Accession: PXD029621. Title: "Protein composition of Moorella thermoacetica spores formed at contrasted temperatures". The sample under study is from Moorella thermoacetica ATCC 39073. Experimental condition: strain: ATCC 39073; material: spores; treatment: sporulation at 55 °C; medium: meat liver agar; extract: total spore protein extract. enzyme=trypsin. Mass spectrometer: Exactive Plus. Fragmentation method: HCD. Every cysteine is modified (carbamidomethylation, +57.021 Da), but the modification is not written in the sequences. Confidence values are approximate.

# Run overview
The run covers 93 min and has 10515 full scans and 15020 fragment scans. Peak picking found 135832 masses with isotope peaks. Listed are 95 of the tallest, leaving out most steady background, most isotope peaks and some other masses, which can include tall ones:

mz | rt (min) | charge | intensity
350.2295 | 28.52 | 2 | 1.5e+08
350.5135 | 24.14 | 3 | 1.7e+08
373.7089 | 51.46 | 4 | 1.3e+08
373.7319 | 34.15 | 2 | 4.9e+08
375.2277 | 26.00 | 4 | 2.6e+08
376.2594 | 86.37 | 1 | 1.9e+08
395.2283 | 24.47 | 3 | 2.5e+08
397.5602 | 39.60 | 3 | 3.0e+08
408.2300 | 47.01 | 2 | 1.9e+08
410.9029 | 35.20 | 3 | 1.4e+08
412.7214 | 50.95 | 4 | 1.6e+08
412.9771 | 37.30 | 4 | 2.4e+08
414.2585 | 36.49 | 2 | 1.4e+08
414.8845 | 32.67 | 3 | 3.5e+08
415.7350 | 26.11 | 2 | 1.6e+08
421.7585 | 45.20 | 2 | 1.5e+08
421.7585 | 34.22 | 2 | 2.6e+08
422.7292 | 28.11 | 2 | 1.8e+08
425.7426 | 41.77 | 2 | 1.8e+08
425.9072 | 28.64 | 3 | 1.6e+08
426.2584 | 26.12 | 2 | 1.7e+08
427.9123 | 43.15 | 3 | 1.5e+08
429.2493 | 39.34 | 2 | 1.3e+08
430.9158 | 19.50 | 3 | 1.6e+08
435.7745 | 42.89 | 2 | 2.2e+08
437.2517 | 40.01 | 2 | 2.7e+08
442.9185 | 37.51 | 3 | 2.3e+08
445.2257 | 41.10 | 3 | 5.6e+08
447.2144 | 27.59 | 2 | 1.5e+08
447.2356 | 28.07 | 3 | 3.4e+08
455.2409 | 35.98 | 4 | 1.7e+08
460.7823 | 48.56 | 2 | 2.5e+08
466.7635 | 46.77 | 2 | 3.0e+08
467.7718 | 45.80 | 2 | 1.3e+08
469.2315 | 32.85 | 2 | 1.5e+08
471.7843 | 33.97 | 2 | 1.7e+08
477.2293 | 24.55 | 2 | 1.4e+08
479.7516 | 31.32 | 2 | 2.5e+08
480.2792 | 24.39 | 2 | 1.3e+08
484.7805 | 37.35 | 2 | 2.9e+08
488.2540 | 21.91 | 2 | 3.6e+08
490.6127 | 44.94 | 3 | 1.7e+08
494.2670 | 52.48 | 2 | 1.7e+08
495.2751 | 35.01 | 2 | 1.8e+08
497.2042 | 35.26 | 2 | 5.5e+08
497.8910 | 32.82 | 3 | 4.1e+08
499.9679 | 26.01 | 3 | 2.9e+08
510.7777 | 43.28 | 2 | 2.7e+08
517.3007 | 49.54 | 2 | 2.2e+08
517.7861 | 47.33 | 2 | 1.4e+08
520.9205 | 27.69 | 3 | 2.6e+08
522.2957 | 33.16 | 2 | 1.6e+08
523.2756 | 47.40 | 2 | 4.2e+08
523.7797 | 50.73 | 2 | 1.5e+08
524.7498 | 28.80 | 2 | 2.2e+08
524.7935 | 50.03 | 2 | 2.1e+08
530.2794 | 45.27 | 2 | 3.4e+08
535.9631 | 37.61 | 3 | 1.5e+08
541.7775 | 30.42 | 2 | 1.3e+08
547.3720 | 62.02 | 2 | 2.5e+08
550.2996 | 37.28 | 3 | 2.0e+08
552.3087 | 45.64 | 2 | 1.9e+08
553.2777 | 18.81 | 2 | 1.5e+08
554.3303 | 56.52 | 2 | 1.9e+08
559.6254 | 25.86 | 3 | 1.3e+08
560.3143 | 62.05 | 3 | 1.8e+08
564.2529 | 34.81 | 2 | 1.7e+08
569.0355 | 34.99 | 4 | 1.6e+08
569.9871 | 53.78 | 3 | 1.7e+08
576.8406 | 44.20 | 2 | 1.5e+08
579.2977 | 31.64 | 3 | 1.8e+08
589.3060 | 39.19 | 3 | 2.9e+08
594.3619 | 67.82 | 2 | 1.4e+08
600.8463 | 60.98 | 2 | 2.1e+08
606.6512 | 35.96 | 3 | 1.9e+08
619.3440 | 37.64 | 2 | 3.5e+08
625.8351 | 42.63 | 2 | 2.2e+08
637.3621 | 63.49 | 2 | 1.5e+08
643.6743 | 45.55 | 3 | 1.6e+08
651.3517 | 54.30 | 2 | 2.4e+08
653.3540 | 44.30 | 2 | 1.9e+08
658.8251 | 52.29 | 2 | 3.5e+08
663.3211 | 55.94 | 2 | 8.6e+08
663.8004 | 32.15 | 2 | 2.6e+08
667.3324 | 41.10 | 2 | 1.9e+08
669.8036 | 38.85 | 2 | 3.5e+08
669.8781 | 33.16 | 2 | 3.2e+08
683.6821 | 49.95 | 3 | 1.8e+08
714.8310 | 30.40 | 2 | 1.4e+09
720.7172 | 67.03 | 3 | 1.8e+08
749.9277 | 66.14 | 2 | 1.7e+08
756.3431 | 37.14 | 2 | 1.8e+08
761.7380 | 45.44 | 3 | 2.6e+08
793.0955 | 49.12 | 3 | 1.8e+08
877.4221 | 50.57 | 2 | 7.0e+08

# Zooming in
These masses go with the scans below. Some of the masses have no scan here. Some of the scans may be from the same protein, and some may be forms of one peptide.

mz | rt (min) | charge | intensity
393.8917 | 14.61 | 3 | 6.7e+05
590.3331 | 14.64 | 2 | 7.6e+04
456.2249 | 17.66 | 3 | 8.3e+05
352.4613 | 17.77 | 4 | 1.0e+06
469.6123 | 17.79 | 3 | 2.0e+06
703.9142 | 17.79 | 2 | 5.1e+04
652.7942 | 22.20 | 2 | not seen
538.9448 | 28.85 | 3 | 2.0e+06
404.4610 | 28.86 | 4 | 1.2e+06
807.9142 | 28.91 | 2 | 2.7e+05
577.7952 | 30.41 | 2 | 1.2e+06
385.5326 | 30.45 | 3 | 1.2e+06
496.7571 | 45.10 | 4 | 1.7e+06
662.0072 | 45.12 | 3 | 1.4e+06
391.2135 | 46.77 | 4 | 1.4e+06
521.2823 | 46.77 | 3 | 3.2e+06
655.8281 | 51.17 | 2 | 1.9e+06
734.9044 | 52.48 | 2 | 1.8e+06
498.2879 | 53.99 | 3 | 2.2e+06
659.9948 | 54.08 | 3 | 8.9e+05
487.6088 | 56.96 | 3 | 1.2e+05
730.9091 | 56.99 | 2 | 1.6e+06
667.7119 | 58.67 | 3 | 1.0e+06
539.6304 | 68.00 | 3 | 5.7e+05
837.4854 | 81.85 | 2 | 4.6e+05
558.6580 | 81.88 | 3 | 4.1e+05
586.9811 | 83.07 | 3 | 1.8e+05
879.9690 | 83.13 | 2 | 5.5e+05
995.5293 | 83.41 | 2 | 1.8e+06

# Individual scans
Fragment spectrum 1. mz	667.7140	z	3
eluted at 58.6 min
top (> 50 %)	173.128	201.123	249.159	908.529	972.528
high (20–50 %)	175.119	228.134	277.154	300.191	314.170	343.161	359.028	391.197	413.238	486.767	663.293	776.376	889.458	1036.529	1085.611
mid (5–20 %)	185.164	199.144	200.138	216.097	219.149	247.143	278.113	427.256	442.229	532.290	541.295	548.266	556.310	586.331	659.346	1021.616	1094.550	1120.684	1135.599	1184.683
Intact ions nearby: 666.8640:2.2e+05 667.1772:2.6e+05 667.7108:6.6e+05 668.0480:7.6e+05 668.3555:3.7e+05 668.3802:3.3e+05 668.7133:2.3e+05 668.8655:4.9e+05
Candidates, best first:
- IYNLDVVVIPTNKPM(ox)IR 90%
Interpreted peaks: 175.119 (y1); 249.159 (a2); 277.154 (b2); 314.170 (int DVV); 343.161 (int NLD); 391.197 (b3); 413.238 (int DVVV); 427.256 (int LDVV); 442.229 (int NLDV); 486.767 (y8 2+); 532.290 (y4); 908.529 (y8-CH4SO); 972.528 (y8); 1021.616 (y9-CH4SO); 1085.611 (y9); 1120.684 (y10-CH4SO); 1184.683 (y10)

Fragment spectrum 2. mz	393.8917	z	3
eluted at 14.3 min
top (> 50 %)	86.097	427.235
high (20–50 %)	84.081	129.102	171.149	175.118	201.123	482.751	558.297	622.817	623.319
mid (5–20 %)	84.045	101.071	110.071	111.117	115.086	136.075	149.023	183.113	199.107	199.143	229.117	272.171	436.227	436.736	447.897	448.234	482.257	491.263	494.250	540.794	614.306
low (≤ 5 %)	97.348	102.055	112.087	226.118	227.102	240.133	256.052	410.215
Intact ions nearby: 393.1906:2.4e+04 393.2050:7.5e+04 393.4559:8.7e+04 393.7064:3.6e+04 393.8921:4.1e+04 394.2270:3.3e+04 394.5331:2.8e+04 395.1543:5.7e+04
Candidates, best first:
- VVQPQAERPR 99%
Interpreted peaks: 84.045 (immonium E-H2O); 101.071 (immonium Q); 102.055 (immonium E); 112.087 (immonium R-NH3); 171.149 (a2); 175.118 (y1); 199.143 (b2); 272.171 (y2); 427.235 (y7 2+); 482.257 (y8-H2O 2+); 482.751 (y8-NH3 2+); 491.263 (y8 2+); 540.794 (y9 2+)

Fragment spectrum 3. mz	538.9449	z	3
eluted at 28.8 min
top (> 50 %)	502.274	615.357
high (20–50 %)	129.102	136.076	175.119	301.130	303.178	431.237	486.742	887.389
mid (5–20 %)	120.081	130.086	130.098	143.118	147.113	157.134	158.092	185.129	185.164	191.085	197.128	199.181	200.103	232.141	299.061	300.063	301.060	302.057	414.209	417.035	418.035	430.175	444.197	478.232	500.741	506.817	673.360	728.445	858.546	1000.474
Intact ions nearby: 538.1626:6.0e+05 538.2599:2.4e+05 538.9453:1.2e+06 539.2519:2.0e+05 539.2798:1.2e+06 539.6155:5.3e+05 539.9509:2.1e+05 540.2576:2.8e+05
Candidates, best first:
- YHEKEAEIIAQAGR 99%
Interpreted peaks: 136.076 (immonium Y); 157.134 (int IA-CO); 158.092 (y1-NH3); 175.119 (y1); 185.129 (int IA); 200.103 (int AQ); 232.141 (y2); 301.130 (b2); 303.178 (y3); 414.209 (y4-NH3); 430.175 (b3); 431.237 (y4); 444.197 (b7 2+); 500.741 (b8 2+); 502.274 (y5); 615.357 (y6); 728.445 (y7); 887.389 (b7); 1000.474 (b8)

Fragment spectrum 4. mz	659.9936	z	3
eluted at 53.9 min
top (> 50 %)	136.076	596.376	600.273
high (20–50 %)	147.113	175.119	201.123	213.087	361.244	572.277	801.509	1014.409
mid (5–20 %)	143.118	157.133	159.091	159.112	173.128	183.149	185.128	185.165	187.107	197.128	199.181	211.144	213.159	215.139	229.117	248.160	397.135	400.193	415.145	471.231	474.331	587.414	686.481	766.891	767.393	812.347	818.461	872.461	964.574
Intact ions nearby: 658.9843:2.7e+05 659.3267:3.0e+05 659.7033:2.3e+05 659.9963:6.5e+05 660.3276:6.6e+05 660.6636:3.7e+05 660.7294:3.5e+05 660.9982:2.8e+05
Candidates, best first:
- ARGDAEPDSDYDVLILTK 90%
Interpreted peaks: 136.076 (immonium Y); 147.113 (y1); 185.165 (int VL-CO); 197.128 (int LT-H2O); 213.087 (int PD); 213.159 (int VL); 215.139 (int LT); 248.160 (y2); 361.244 (y3); 400.193 (b4); 415.145 (int PDSD); 471.231 (b5); 474.331 (y4); 572.277 (a6); 587.414 (y5); 600.273 (b6); 686.481 (y6); 801.509 (y7); 812.347 (b8); 964.574 (y8); 1014.409 (b10)

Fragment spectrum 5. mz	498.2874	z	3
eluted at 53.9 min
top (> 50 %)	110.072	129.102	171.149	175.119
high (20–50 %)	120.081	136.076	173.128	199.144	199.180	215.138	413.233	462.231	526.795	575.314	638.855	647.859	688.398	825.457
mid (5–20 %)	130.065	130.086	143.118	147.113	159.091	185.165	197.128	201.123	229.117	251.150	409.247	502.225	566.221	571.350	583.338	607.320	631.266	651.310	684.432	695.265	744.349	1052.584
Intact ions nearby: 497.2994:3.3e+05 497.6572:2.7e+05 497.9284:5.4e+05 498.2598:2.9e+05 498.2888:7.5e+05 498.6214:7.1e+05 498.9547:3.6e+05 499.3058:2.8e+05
Candidates, best first:
- VVELGGLHIIGTER 99%
Interpreted peaks: 110.072 (immonium H); 171.149 (a2); 175.119 (y1); 199.144 (b2); 201.123 (int VE-CO); 229.117 (int VE); 251.150 (int LH); 413.233 (y7 2+); 462.231 (y4); 526.795 (y10 2+); 575.314 (y5); 583.338 (y11 2+); 638.855 (y12-H2O 2+); 647.859 (y12 2+); 688.398 (y6); 825.457 (y7); 1052.584 (y10)

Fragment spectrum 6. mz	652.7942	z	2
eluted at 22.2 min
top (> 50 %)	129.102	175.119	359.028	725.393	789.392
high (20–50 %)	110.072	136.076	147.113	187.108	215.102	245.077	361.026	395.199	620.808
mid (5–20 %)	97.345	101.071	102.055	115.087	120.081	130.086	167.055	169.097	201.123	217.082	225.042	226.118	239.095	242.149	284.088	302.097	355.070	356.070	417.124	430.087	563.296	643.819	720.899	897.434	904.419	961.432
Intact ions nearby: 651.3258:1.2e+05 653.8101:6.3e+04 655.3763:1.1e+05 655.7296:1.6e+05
Candidates, best first:
- VDEGDPEVM(ox)AAR 99%
Interpreted peaks: 102.055 (immonium E); 175.119 (y1); 187.108 (a2); 215.102 (b2); 284.088 (int DEG-H2O); 302.097 (int DEG); 395.199 (y7 2+); 417.124 (int DEGD); 563.296 (y5); 725.393 (y7-CH4SO); 789.392 (y7); 904.419 (y8); 961.432 (y9)

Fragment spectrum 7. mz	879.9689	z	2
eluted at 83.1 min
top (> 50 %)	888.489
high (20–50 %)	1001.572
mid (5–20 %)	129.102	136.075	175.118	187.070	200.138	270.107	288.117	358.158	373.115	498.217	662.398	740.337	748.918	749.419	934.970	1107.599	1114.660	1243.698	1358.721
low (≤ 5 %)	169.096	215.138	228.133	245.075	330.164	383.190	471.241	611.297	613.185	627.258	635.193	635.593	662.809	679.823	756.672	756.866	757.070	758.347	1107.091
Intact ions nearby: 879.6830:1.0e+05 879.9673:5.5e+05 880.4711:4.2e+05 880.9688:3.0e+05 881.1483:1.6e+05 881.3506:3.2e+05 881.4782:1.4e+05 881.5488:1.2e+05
Candidates, best first:
- GETLDELLPEAFAVVR 99%
Interpreted peaks: 175.118 (y1); 187.070 (b2); 215.138 (int TL); 245.075 (int DE); 270.107 (b3-H2O); 288.117 (b3); 330.164 (int TLD); 358.158 (int LDE); 383.190 (b4-H2O); 471.241 (int LDEL); 498.217 (b5-H2O); 627.258 (b6-H2O); 662.398 (y6); 740.337 (b7-H2O); 758.347 (b7); 888.489 (y8); 1001.572 (y9); 1114.660 (y10); 1243.698 (y11); 1358.721 (y12)

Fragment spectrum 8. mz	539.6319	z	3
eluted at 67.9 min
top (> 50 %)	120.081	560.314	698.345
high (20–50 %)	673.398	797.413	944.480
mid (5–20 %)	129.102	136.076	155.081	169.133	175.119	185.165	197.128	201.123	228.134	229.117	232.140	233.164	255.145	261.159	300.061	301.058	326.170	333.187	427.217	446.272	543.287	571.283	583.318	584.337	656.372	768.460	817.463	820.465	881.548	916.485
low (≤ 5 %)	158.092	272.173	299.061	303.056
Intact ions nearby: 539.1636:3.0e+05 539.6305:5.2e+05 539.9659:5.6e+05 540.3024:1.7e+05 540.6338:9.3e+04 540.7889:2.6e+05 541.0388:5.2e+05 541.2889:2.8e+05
Candidates, best first:
- RPTLDDVFLNLTGR 99%
Interpreted peaks: 120.081 (immonium F); 158.092 (y1-NH3); 175.119 (y1); 201.123 (int LD-CO); 228.134 (int LN); 229.117 (int LD); 232.140 (y2); 233.164 (int FL-CO); 261.159 (int FL); 333.187 (y3); 427.217 (int PTLD); 446.272 (y4); 543.287 (y5-NH3); 560.314 (y5); 583.318 (b5); 656.372 (y6-NH3); 673.398 (y6); 698.345 (b6); 797.413 (b7); 820.465 (y7); 916.485 (a8); 944.480 (b8)

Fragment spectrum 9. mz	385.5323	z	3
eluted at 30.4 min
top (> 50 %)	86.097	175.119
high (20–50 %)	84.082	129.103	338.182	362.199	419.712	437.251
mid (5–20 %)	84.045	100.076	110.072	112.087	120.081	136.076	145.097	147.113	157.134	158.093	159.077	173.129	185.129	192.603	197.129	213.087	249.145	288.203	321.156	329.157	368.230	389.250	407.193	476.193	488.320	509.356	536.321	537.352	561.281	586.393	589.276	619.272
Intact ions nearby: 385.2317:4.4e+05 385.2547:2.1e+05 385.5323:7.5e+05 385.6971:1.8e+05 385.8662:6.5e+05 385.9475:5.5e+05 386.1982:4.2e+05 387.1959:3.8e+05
Candidates, best first:
- KDYPDVVYR 99%
Interpreted peaks: 84.082 (immonium K-NH3); 112.087 (immonium R-NH3); 136.076 (immonium Y); 158.093 (y1-NH3); 175.119 (y1); 321.156 (y2-NH3); 338.182 (y2); 407.193 (b3); 437.251 (y3); 536.321 (y4); 619.272 (b5)

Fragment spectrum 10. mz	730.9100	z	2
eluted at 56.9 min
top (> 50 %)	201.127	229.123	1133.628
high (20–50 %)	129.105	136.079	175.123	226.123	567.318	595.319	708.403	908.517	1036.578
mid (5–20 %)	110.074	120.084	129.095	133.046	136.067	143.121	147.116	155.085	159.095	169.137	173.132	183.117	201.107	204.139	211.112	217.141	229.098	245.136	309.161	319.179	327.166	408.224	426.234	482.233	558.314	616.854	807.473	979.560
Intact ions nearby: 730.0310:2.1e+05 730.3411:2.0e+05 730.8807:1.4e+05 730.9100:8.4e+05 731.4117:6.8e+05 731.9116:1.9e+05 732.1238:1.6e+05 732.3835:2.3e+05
Candidates, best first:
- EVVPGATVILYGSR 99%
Interpreted peaks: 327.166 (int PGAT); 426.234 (int PGATV); 482.233 (y4); 558.314 (y11-H2O 2+); 567.318 (y11 2+); 595.319 (y5); 616.854 (y12 2+); 708.403 (y6); 807.473 (y7); 908.517 (y8); 979.560 (y9); 1036.578 (y10); 1133.628 (y11)

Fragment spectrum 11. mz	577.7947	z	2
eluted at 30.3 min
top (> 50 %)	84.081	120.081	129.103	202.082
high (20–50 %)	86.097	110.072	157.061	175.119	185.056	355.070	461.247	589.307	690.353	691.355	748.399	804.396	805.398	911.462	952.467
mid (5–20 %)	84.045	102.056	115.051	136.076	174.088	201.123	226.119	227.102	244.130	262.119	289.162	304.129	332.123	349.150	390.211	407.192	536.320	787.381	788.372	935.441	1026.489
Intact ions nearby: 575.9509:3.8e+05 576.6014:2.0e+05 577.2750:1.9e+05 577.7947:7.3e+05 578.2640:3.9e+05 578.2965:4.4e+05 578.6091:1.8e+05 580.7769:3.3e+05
The same neutral mass as scan 9, at another charge and at about the same time. Recurring here: scan 9's b3, y1 and y4.
Candidates, best first:
- KDYPDVVYR 99%
Interpreted peaks: 84.081 (immonium K-NH3); 136.076 (immonium Y); 175.119 (y1); 226.119 (b2-H2O); 227.102 (b2-NH3); 244.130 (b2); 407.192 (b3); 536.320 (y4); 748.399 (y6); 911.462 (y7); 1026.489 (y8)

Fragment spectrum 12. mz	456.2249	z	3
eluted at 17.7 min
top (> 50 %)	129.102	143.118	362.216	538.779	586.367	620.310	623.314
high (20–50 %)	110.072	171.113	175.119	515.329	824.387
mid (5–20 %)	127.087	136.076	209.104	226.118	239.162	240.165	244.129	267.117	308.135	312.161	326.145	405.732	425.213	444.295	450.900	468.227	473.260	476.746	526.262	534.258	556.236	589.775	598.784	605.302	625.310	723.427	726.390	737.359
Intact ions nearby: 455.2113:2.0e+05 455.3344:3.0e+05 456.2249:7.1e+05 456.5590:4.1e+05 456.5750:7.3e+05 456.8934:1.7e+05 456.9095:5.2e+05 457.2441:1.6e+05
Candidates, best first:
- AVEDKSNPTSYR 99%
Interpreted peaks: 136.076 (immonium Y); 143.118 (a2); 171.113 (b2); 175.119 (y1); 312.161 (y5 2+); 425.213 (y3); 476.746 (y8 2+); 526.262 (y4); 534.258 (y9 2+); 589.775 (y10-H2O 2+); 598.784 (y10 2+); 605.302 (y5-H2O); 623.314 (y5); 737.359 (y6); 824.387 (y7)

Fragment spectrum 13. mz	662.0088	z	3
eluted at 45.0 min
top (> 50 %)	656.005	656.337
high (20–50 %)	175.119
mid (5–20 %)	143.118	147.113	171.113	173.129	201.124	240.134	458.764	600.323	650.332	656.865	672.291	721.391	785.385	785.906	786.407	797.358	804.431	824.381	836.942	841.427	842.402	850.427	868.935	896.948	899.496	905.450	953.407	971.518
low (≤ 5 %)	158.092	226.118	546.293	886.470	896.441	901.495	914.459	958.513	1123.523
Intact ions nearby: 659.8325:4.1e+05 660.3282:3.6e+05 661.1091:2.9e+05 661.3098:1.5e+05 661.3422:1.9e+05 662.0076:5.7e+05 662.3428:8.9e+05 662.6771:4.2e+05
Candidates, best first:
- QREEELGPETLREIER 99%
Interpreted peaks: 143.118 (int LG-CO); 158.092 (y1-NH3); 171.113 (int LG); 175.119 (y1); 458.764 (y7 2+); 546.293 (y4); 600.323 (y10 2+); 656.005 (precursor-H2O 3+); 656.337 (precursor-NH3 3+); 656.865 (y11 2+); 672.291 (b5); 721.391 (y12 2+); 785.385 (b6); 785.906 (y13 2+); 786.407 (y13 2+ 13C); 824.381 (b7-H2O); 841.427 (y14-H2O 2+); 842.402 (b7); 850.427 (y14 2+); 896.441 (b15-H2O 2+); 896.948 (b15-NH3 2+); 899.496 (y7-NH3); 905.450 (b15 2+)

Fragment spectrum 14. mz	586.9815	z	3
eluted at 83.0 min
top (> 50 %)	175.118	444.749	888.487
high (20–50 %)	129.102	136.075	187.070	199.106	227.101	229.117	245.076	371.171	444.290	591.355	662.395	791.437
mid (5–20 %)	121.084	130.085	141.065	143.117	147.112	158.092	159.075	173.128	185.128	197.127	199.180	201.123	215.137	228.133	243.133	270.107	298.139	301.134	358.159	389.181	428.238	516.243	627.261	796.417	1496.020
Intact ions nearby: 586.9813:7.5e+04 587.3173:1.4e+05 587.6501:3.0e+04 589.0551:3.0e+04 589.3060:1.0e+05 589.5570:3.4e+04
Same neutral mass as scan 7, at another charge and at about the same time. Shared peaks include that scan's b2, y1, y6 and y8.
Candidates, best first:
- GETLDELLPEAFAVVR 90%
Interpreted peaks: 158.092 (y1-NH3); 159.075 (a2); 175.118 (y1); 187.070 (b2); 197.127 (int TL-H2O); 199.106 (int PE-CO); 201.123 (int LD-CO); 215.137 (int TL); 227.101 (int PE); 229.117 (int LD); 243.133 (int EL); 245.076 (int DE); 270.107 (b3-H2O); 298.139 (int PEA); 358.159 (int LDE); 444.290 (y4); 444.749 (y8 2+); 516.243 (int PEAFA); 591.355 (y5); 627.261 (b6-H2O); 662.395 (y6); 791.437 (y7); 888.487 (y8)

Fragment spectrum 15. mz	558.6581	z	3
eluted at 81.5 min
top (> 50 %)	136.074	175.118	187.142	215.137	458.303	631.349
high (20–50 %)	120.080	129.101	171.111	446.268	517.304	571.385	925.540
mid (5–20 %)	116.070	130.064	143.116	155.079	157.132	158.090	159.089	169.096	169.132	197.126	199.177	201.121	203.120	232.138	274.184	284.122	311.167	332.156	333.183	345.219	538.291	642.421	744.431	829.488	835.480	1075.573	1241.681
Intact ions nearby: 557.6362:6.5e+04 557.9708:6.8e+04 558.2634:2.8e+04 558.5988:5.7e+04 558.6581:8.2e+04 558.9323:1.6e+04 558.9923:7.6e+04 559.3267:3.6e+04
Candidates, best first:
- TLVATLPAYLNALTGR 99%
Interpreted peaks: 136.074 (immonium Y); 143.116 (int VA-CO); 158.090 (y1-NH3); 169.096 (int PA); 171.111 (int VA); 175.118 (y1); 187.142 (a2); 197.126 (b2-H2O); 215.137 (b2); 232.138 (y2); 332.156 (int PAY); 333.183 (y3); 446.268 (y4); 517.304 (y5); 538.291 (y10 2+); 631.349 (y6); 744.431 (y7); 1075.573 (y10)
Apparently also in the isolation window: MVDWTIPGEAIILGR (3+), giving 345.219 (y3); 458.303 (y4); 571.385 (y5); 642.421 (y6); 925.540 (y9)

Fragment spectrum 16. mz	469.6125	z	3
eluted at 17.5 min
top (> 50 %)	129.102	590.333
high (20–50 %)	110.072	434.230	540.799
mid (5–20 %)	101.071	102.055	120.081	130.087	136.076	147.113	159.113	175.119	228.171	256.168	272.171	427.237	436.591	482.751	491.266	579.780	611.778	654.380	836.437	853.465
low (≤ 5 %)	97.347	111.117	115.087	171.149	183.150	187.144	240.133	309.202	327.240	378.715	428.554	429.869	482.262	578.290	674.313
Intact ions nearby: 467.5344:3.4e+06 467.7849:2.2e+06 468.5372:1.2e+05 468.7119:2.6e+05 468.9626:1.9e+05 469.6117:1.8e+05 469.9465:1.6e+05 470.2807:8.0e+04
Relative to scan 2, the neutral mass is about 227.16 Da heavier. Shared peaks include that scan's y1, y2, y7 2+, y8 2+ and y9 2+.
Candidates, best first:
- VKVVQPQAERPR 99%
Interpreted peaks: 101.071 (immonium Q); 102.055 (immonium E); 175.119 (y1); 228.171 (b2); 272.171 (y2); 327.240 (b3); 427.237 (y7 2+); 436.591 (y11 3+); 482.262 (y8-H2O 2+); 482.751 (y8-NH3 2+); 491.266 (y8 2+); 540.799 (y9 2+); 590.333 (y10 2+); 654.380 (y11 2+); 836.437 (y7-NH3); 853.465 (y7)

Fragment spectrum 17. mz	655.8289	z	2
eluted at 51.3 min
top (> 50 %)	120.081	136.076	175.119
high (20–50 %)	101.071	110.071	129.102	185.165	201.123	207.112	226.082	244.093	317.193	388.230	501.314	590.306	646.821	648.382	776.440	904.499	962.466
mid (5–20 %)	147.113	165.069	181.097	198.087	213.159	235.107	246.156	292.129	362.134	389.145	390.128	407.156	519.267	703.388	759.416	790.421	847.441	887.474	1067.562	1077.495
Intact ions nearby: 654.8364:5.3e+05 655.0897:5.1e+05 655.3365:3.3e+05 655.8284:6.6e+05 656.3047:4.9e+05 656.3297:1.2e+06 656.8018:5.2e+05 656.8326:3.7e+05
Candidates, best first:
- QDYQQFLAAAR 99%
Interpreted peaks: 101.071 (a1); 120.081 (immonium F); 136.076 (immonium Y); 175.119 (y1); 226.082 (b2-H2O); 244.093 (b2); 246.156 (y2); 292.129 (int YQ); 317.193 (y3); 388.230 (y4); 389.145 (b3-H2O); 390.128 (b3-NH3); 407.156 (b3); 501.314 (y5); 646.821 (precursor-H2O 2+); 648.382 (y6); 759.416 (y7-NH3); 776.440 (y7); 887.474 (y8-NH3); 904.499 (y8); 1067.562 (y9)

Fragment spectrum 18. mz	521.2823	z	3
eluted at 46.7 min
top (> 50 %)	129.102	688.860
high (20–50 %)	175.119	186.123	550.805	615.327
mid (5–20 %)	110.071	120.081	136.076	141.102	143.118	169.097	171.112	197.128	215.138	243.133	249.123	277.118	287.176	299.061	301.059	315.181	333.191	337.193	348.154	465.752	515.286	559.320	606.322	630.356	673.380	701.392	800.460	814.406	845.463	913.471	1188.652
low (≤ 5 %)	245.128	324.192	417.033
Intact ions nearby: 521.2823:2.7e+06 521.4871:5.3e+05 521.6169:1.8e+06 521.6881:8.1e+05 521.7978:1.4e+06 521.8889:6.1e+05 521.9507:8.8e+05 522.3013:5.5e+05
Candidates, best first:
- GKFEAVVEEIRER 99%
Interpreted peaks: 120.081 (immonium F); 143.118 (int AV-CO); 169.097 (b2-NH3); 171.112 (int AV); 175.119 (y1); 186.123 (b2); 249.123 (int FE-CO); 277.118 (int FE); 287.176 (y4 2+); 315.181 (b3-H2O); 333.191 (b3); 348.154 (int FEA); 465.752 (y7 2+); 515.286 (y8 2+); 550.805 (y9 2+); 606.322 (y10-H2O 2+); 615.327 (y10 2+); 688.860 (y11 2+); 814.406 (y6-NH3); 913.471 (y7-NH3)
Apparently also in the isolation window: ELVAALEAAR (2+), giving 243.133 (b2); 559.320 (y5); 630.356 (y6); 701.392 (y7); 800.460 (y8)

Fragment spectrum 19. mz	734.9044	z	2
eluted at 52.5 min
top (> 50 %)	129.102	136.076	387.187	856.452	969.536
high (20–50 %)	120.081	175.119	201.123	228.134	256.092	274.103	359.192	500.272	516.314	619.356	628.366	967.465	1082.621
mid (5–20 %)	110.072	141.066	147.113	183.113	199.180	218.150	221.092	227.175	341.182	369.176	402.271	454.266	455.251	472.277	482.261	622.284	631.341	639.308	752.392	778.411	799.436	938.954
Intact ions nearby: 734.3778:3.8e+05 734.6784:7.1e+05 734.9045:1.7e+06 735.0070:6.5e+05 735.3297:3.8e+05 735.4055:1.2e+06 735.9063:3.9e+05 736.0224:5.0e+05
Candidates, best first:
- GTDIILGGNPEALAK 99%
Interpreted peaks: 129.102 (y1-H2O); 141.066 (b2-H2O); 147.113 (y1); 199.180 (int II-CO); 201.123 (y2-NH3); 218.150 (y2); 227.175 (int II); 228.134 (int LGG); 256.092 (b3-H2O); 274.103 (b3); 359.192 (a4); 369.176 (b4-H2O); 387.187 (b4); 402.271 (y4); 472.277 (a5); 482.261 (b5-H2O); 500.272 (b5); 628.366 (y6); 799.436 (y8); 856.452 (y9); 969.536 (y10); 1082.621 (y11)

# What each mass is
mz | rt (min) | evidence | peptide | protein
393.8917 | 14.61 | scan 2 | VVQPQAERPR | secA
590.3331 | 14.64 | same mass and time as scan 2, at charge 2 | VVQPQAERPR | secA
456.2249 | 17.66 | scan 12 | AVEDKSNPTSYR | Nucleotidyltransferase domain protein (A0A1D7XB33)
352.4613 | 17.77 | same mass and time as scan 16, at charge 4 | VKVVQPQAERPR | secA
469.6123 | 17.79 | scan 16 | VKVVQPQAERPR | secA
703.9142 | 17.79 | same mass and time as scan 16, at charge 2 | VKVVQPQAERPR | secA
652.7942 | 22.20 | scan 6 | VDEGDPEVM(ox)AAR | secA
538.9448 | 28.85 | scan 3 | YHEKEAEIIAQAGR | secA
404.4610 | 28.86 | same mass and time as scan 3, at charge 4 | YHEKEAEIIAQAGR | secA
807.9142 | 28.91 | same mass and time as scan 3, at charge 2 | YHEKEAEIIAQAGR | secA
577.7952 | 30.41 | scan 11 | KDYPDVVYR | secA
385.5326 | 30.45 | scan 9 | KDYPDVVYR | secA
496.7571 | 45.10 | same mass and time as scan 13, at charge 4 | QREEELGPETLREIER | secA
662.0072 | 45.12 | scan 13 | QREEELGPETLREIER | secA
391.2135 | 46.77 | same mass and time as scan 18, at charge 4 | GKFEAVVEEIRER | secA
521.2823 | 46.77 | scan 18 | GKFEAVVEEIRER | secA
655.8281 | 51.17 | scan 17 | QDYQQFLAAAR | secA
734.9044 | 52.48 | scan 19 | GTDIILGGNPEALAK | secA
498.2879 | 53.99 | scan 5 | VVELGGLHIIGTER | secA
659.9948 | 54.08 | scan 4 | ARGDAEPDSDYDVLILTK | Nucleotidyltransferase domain protein (A0A1D7XB33)
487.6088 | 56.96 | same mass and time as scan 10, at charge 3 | EVVPGATVILYGSR | Nucleotidyltransferase domain protein (A0A1D7XB33)
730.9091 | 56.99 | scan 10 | EVVPGATVILYGSR | Nucleotidyltransferase domain protein (A0A1D7XB33)
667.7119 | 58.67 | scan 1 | IYNLDVVVIPTNKPM(ox)IR | secA
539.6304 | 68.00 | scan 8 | RPTLDDVFLNLTGR | Daunorubicin resistance ABC transporter ATP-binding subunit (Q2RG55)
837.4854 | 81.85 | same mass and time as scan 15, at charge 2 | TLVATLPAYLNALTGR | secA
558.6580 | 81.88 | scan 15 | TLVATLPAYLNALTGR | secA
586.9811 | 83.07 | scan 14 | GETLDELLPEAFAVVR | secA
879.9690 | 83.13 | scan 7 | GETLDELLPEAFAVVR | secA
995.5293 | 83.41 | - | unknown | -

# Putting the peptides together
- Scans 1, 2, 3, 5, 6, 7, 9, 11, 13, 14, 15, 16, 17, 18 and 19: 13 peptides of Protein translocase subunit SecA (secA, Q2RLX5). These scans cover residues 56-71, 108-123, 385-410, 414-426, 464-477, 491-505, 526-548, 558-571, 759-774 and 839-850 of its 896 residues.
- Scans 4, 10 and 12: 3 peptides of Nucleotidyltransferase domain protein (Maut_01680, A0A1D7XB33, Neomoorella thermoacetica). These scans cover residues 9-20 and 43-74 of its 131 residues.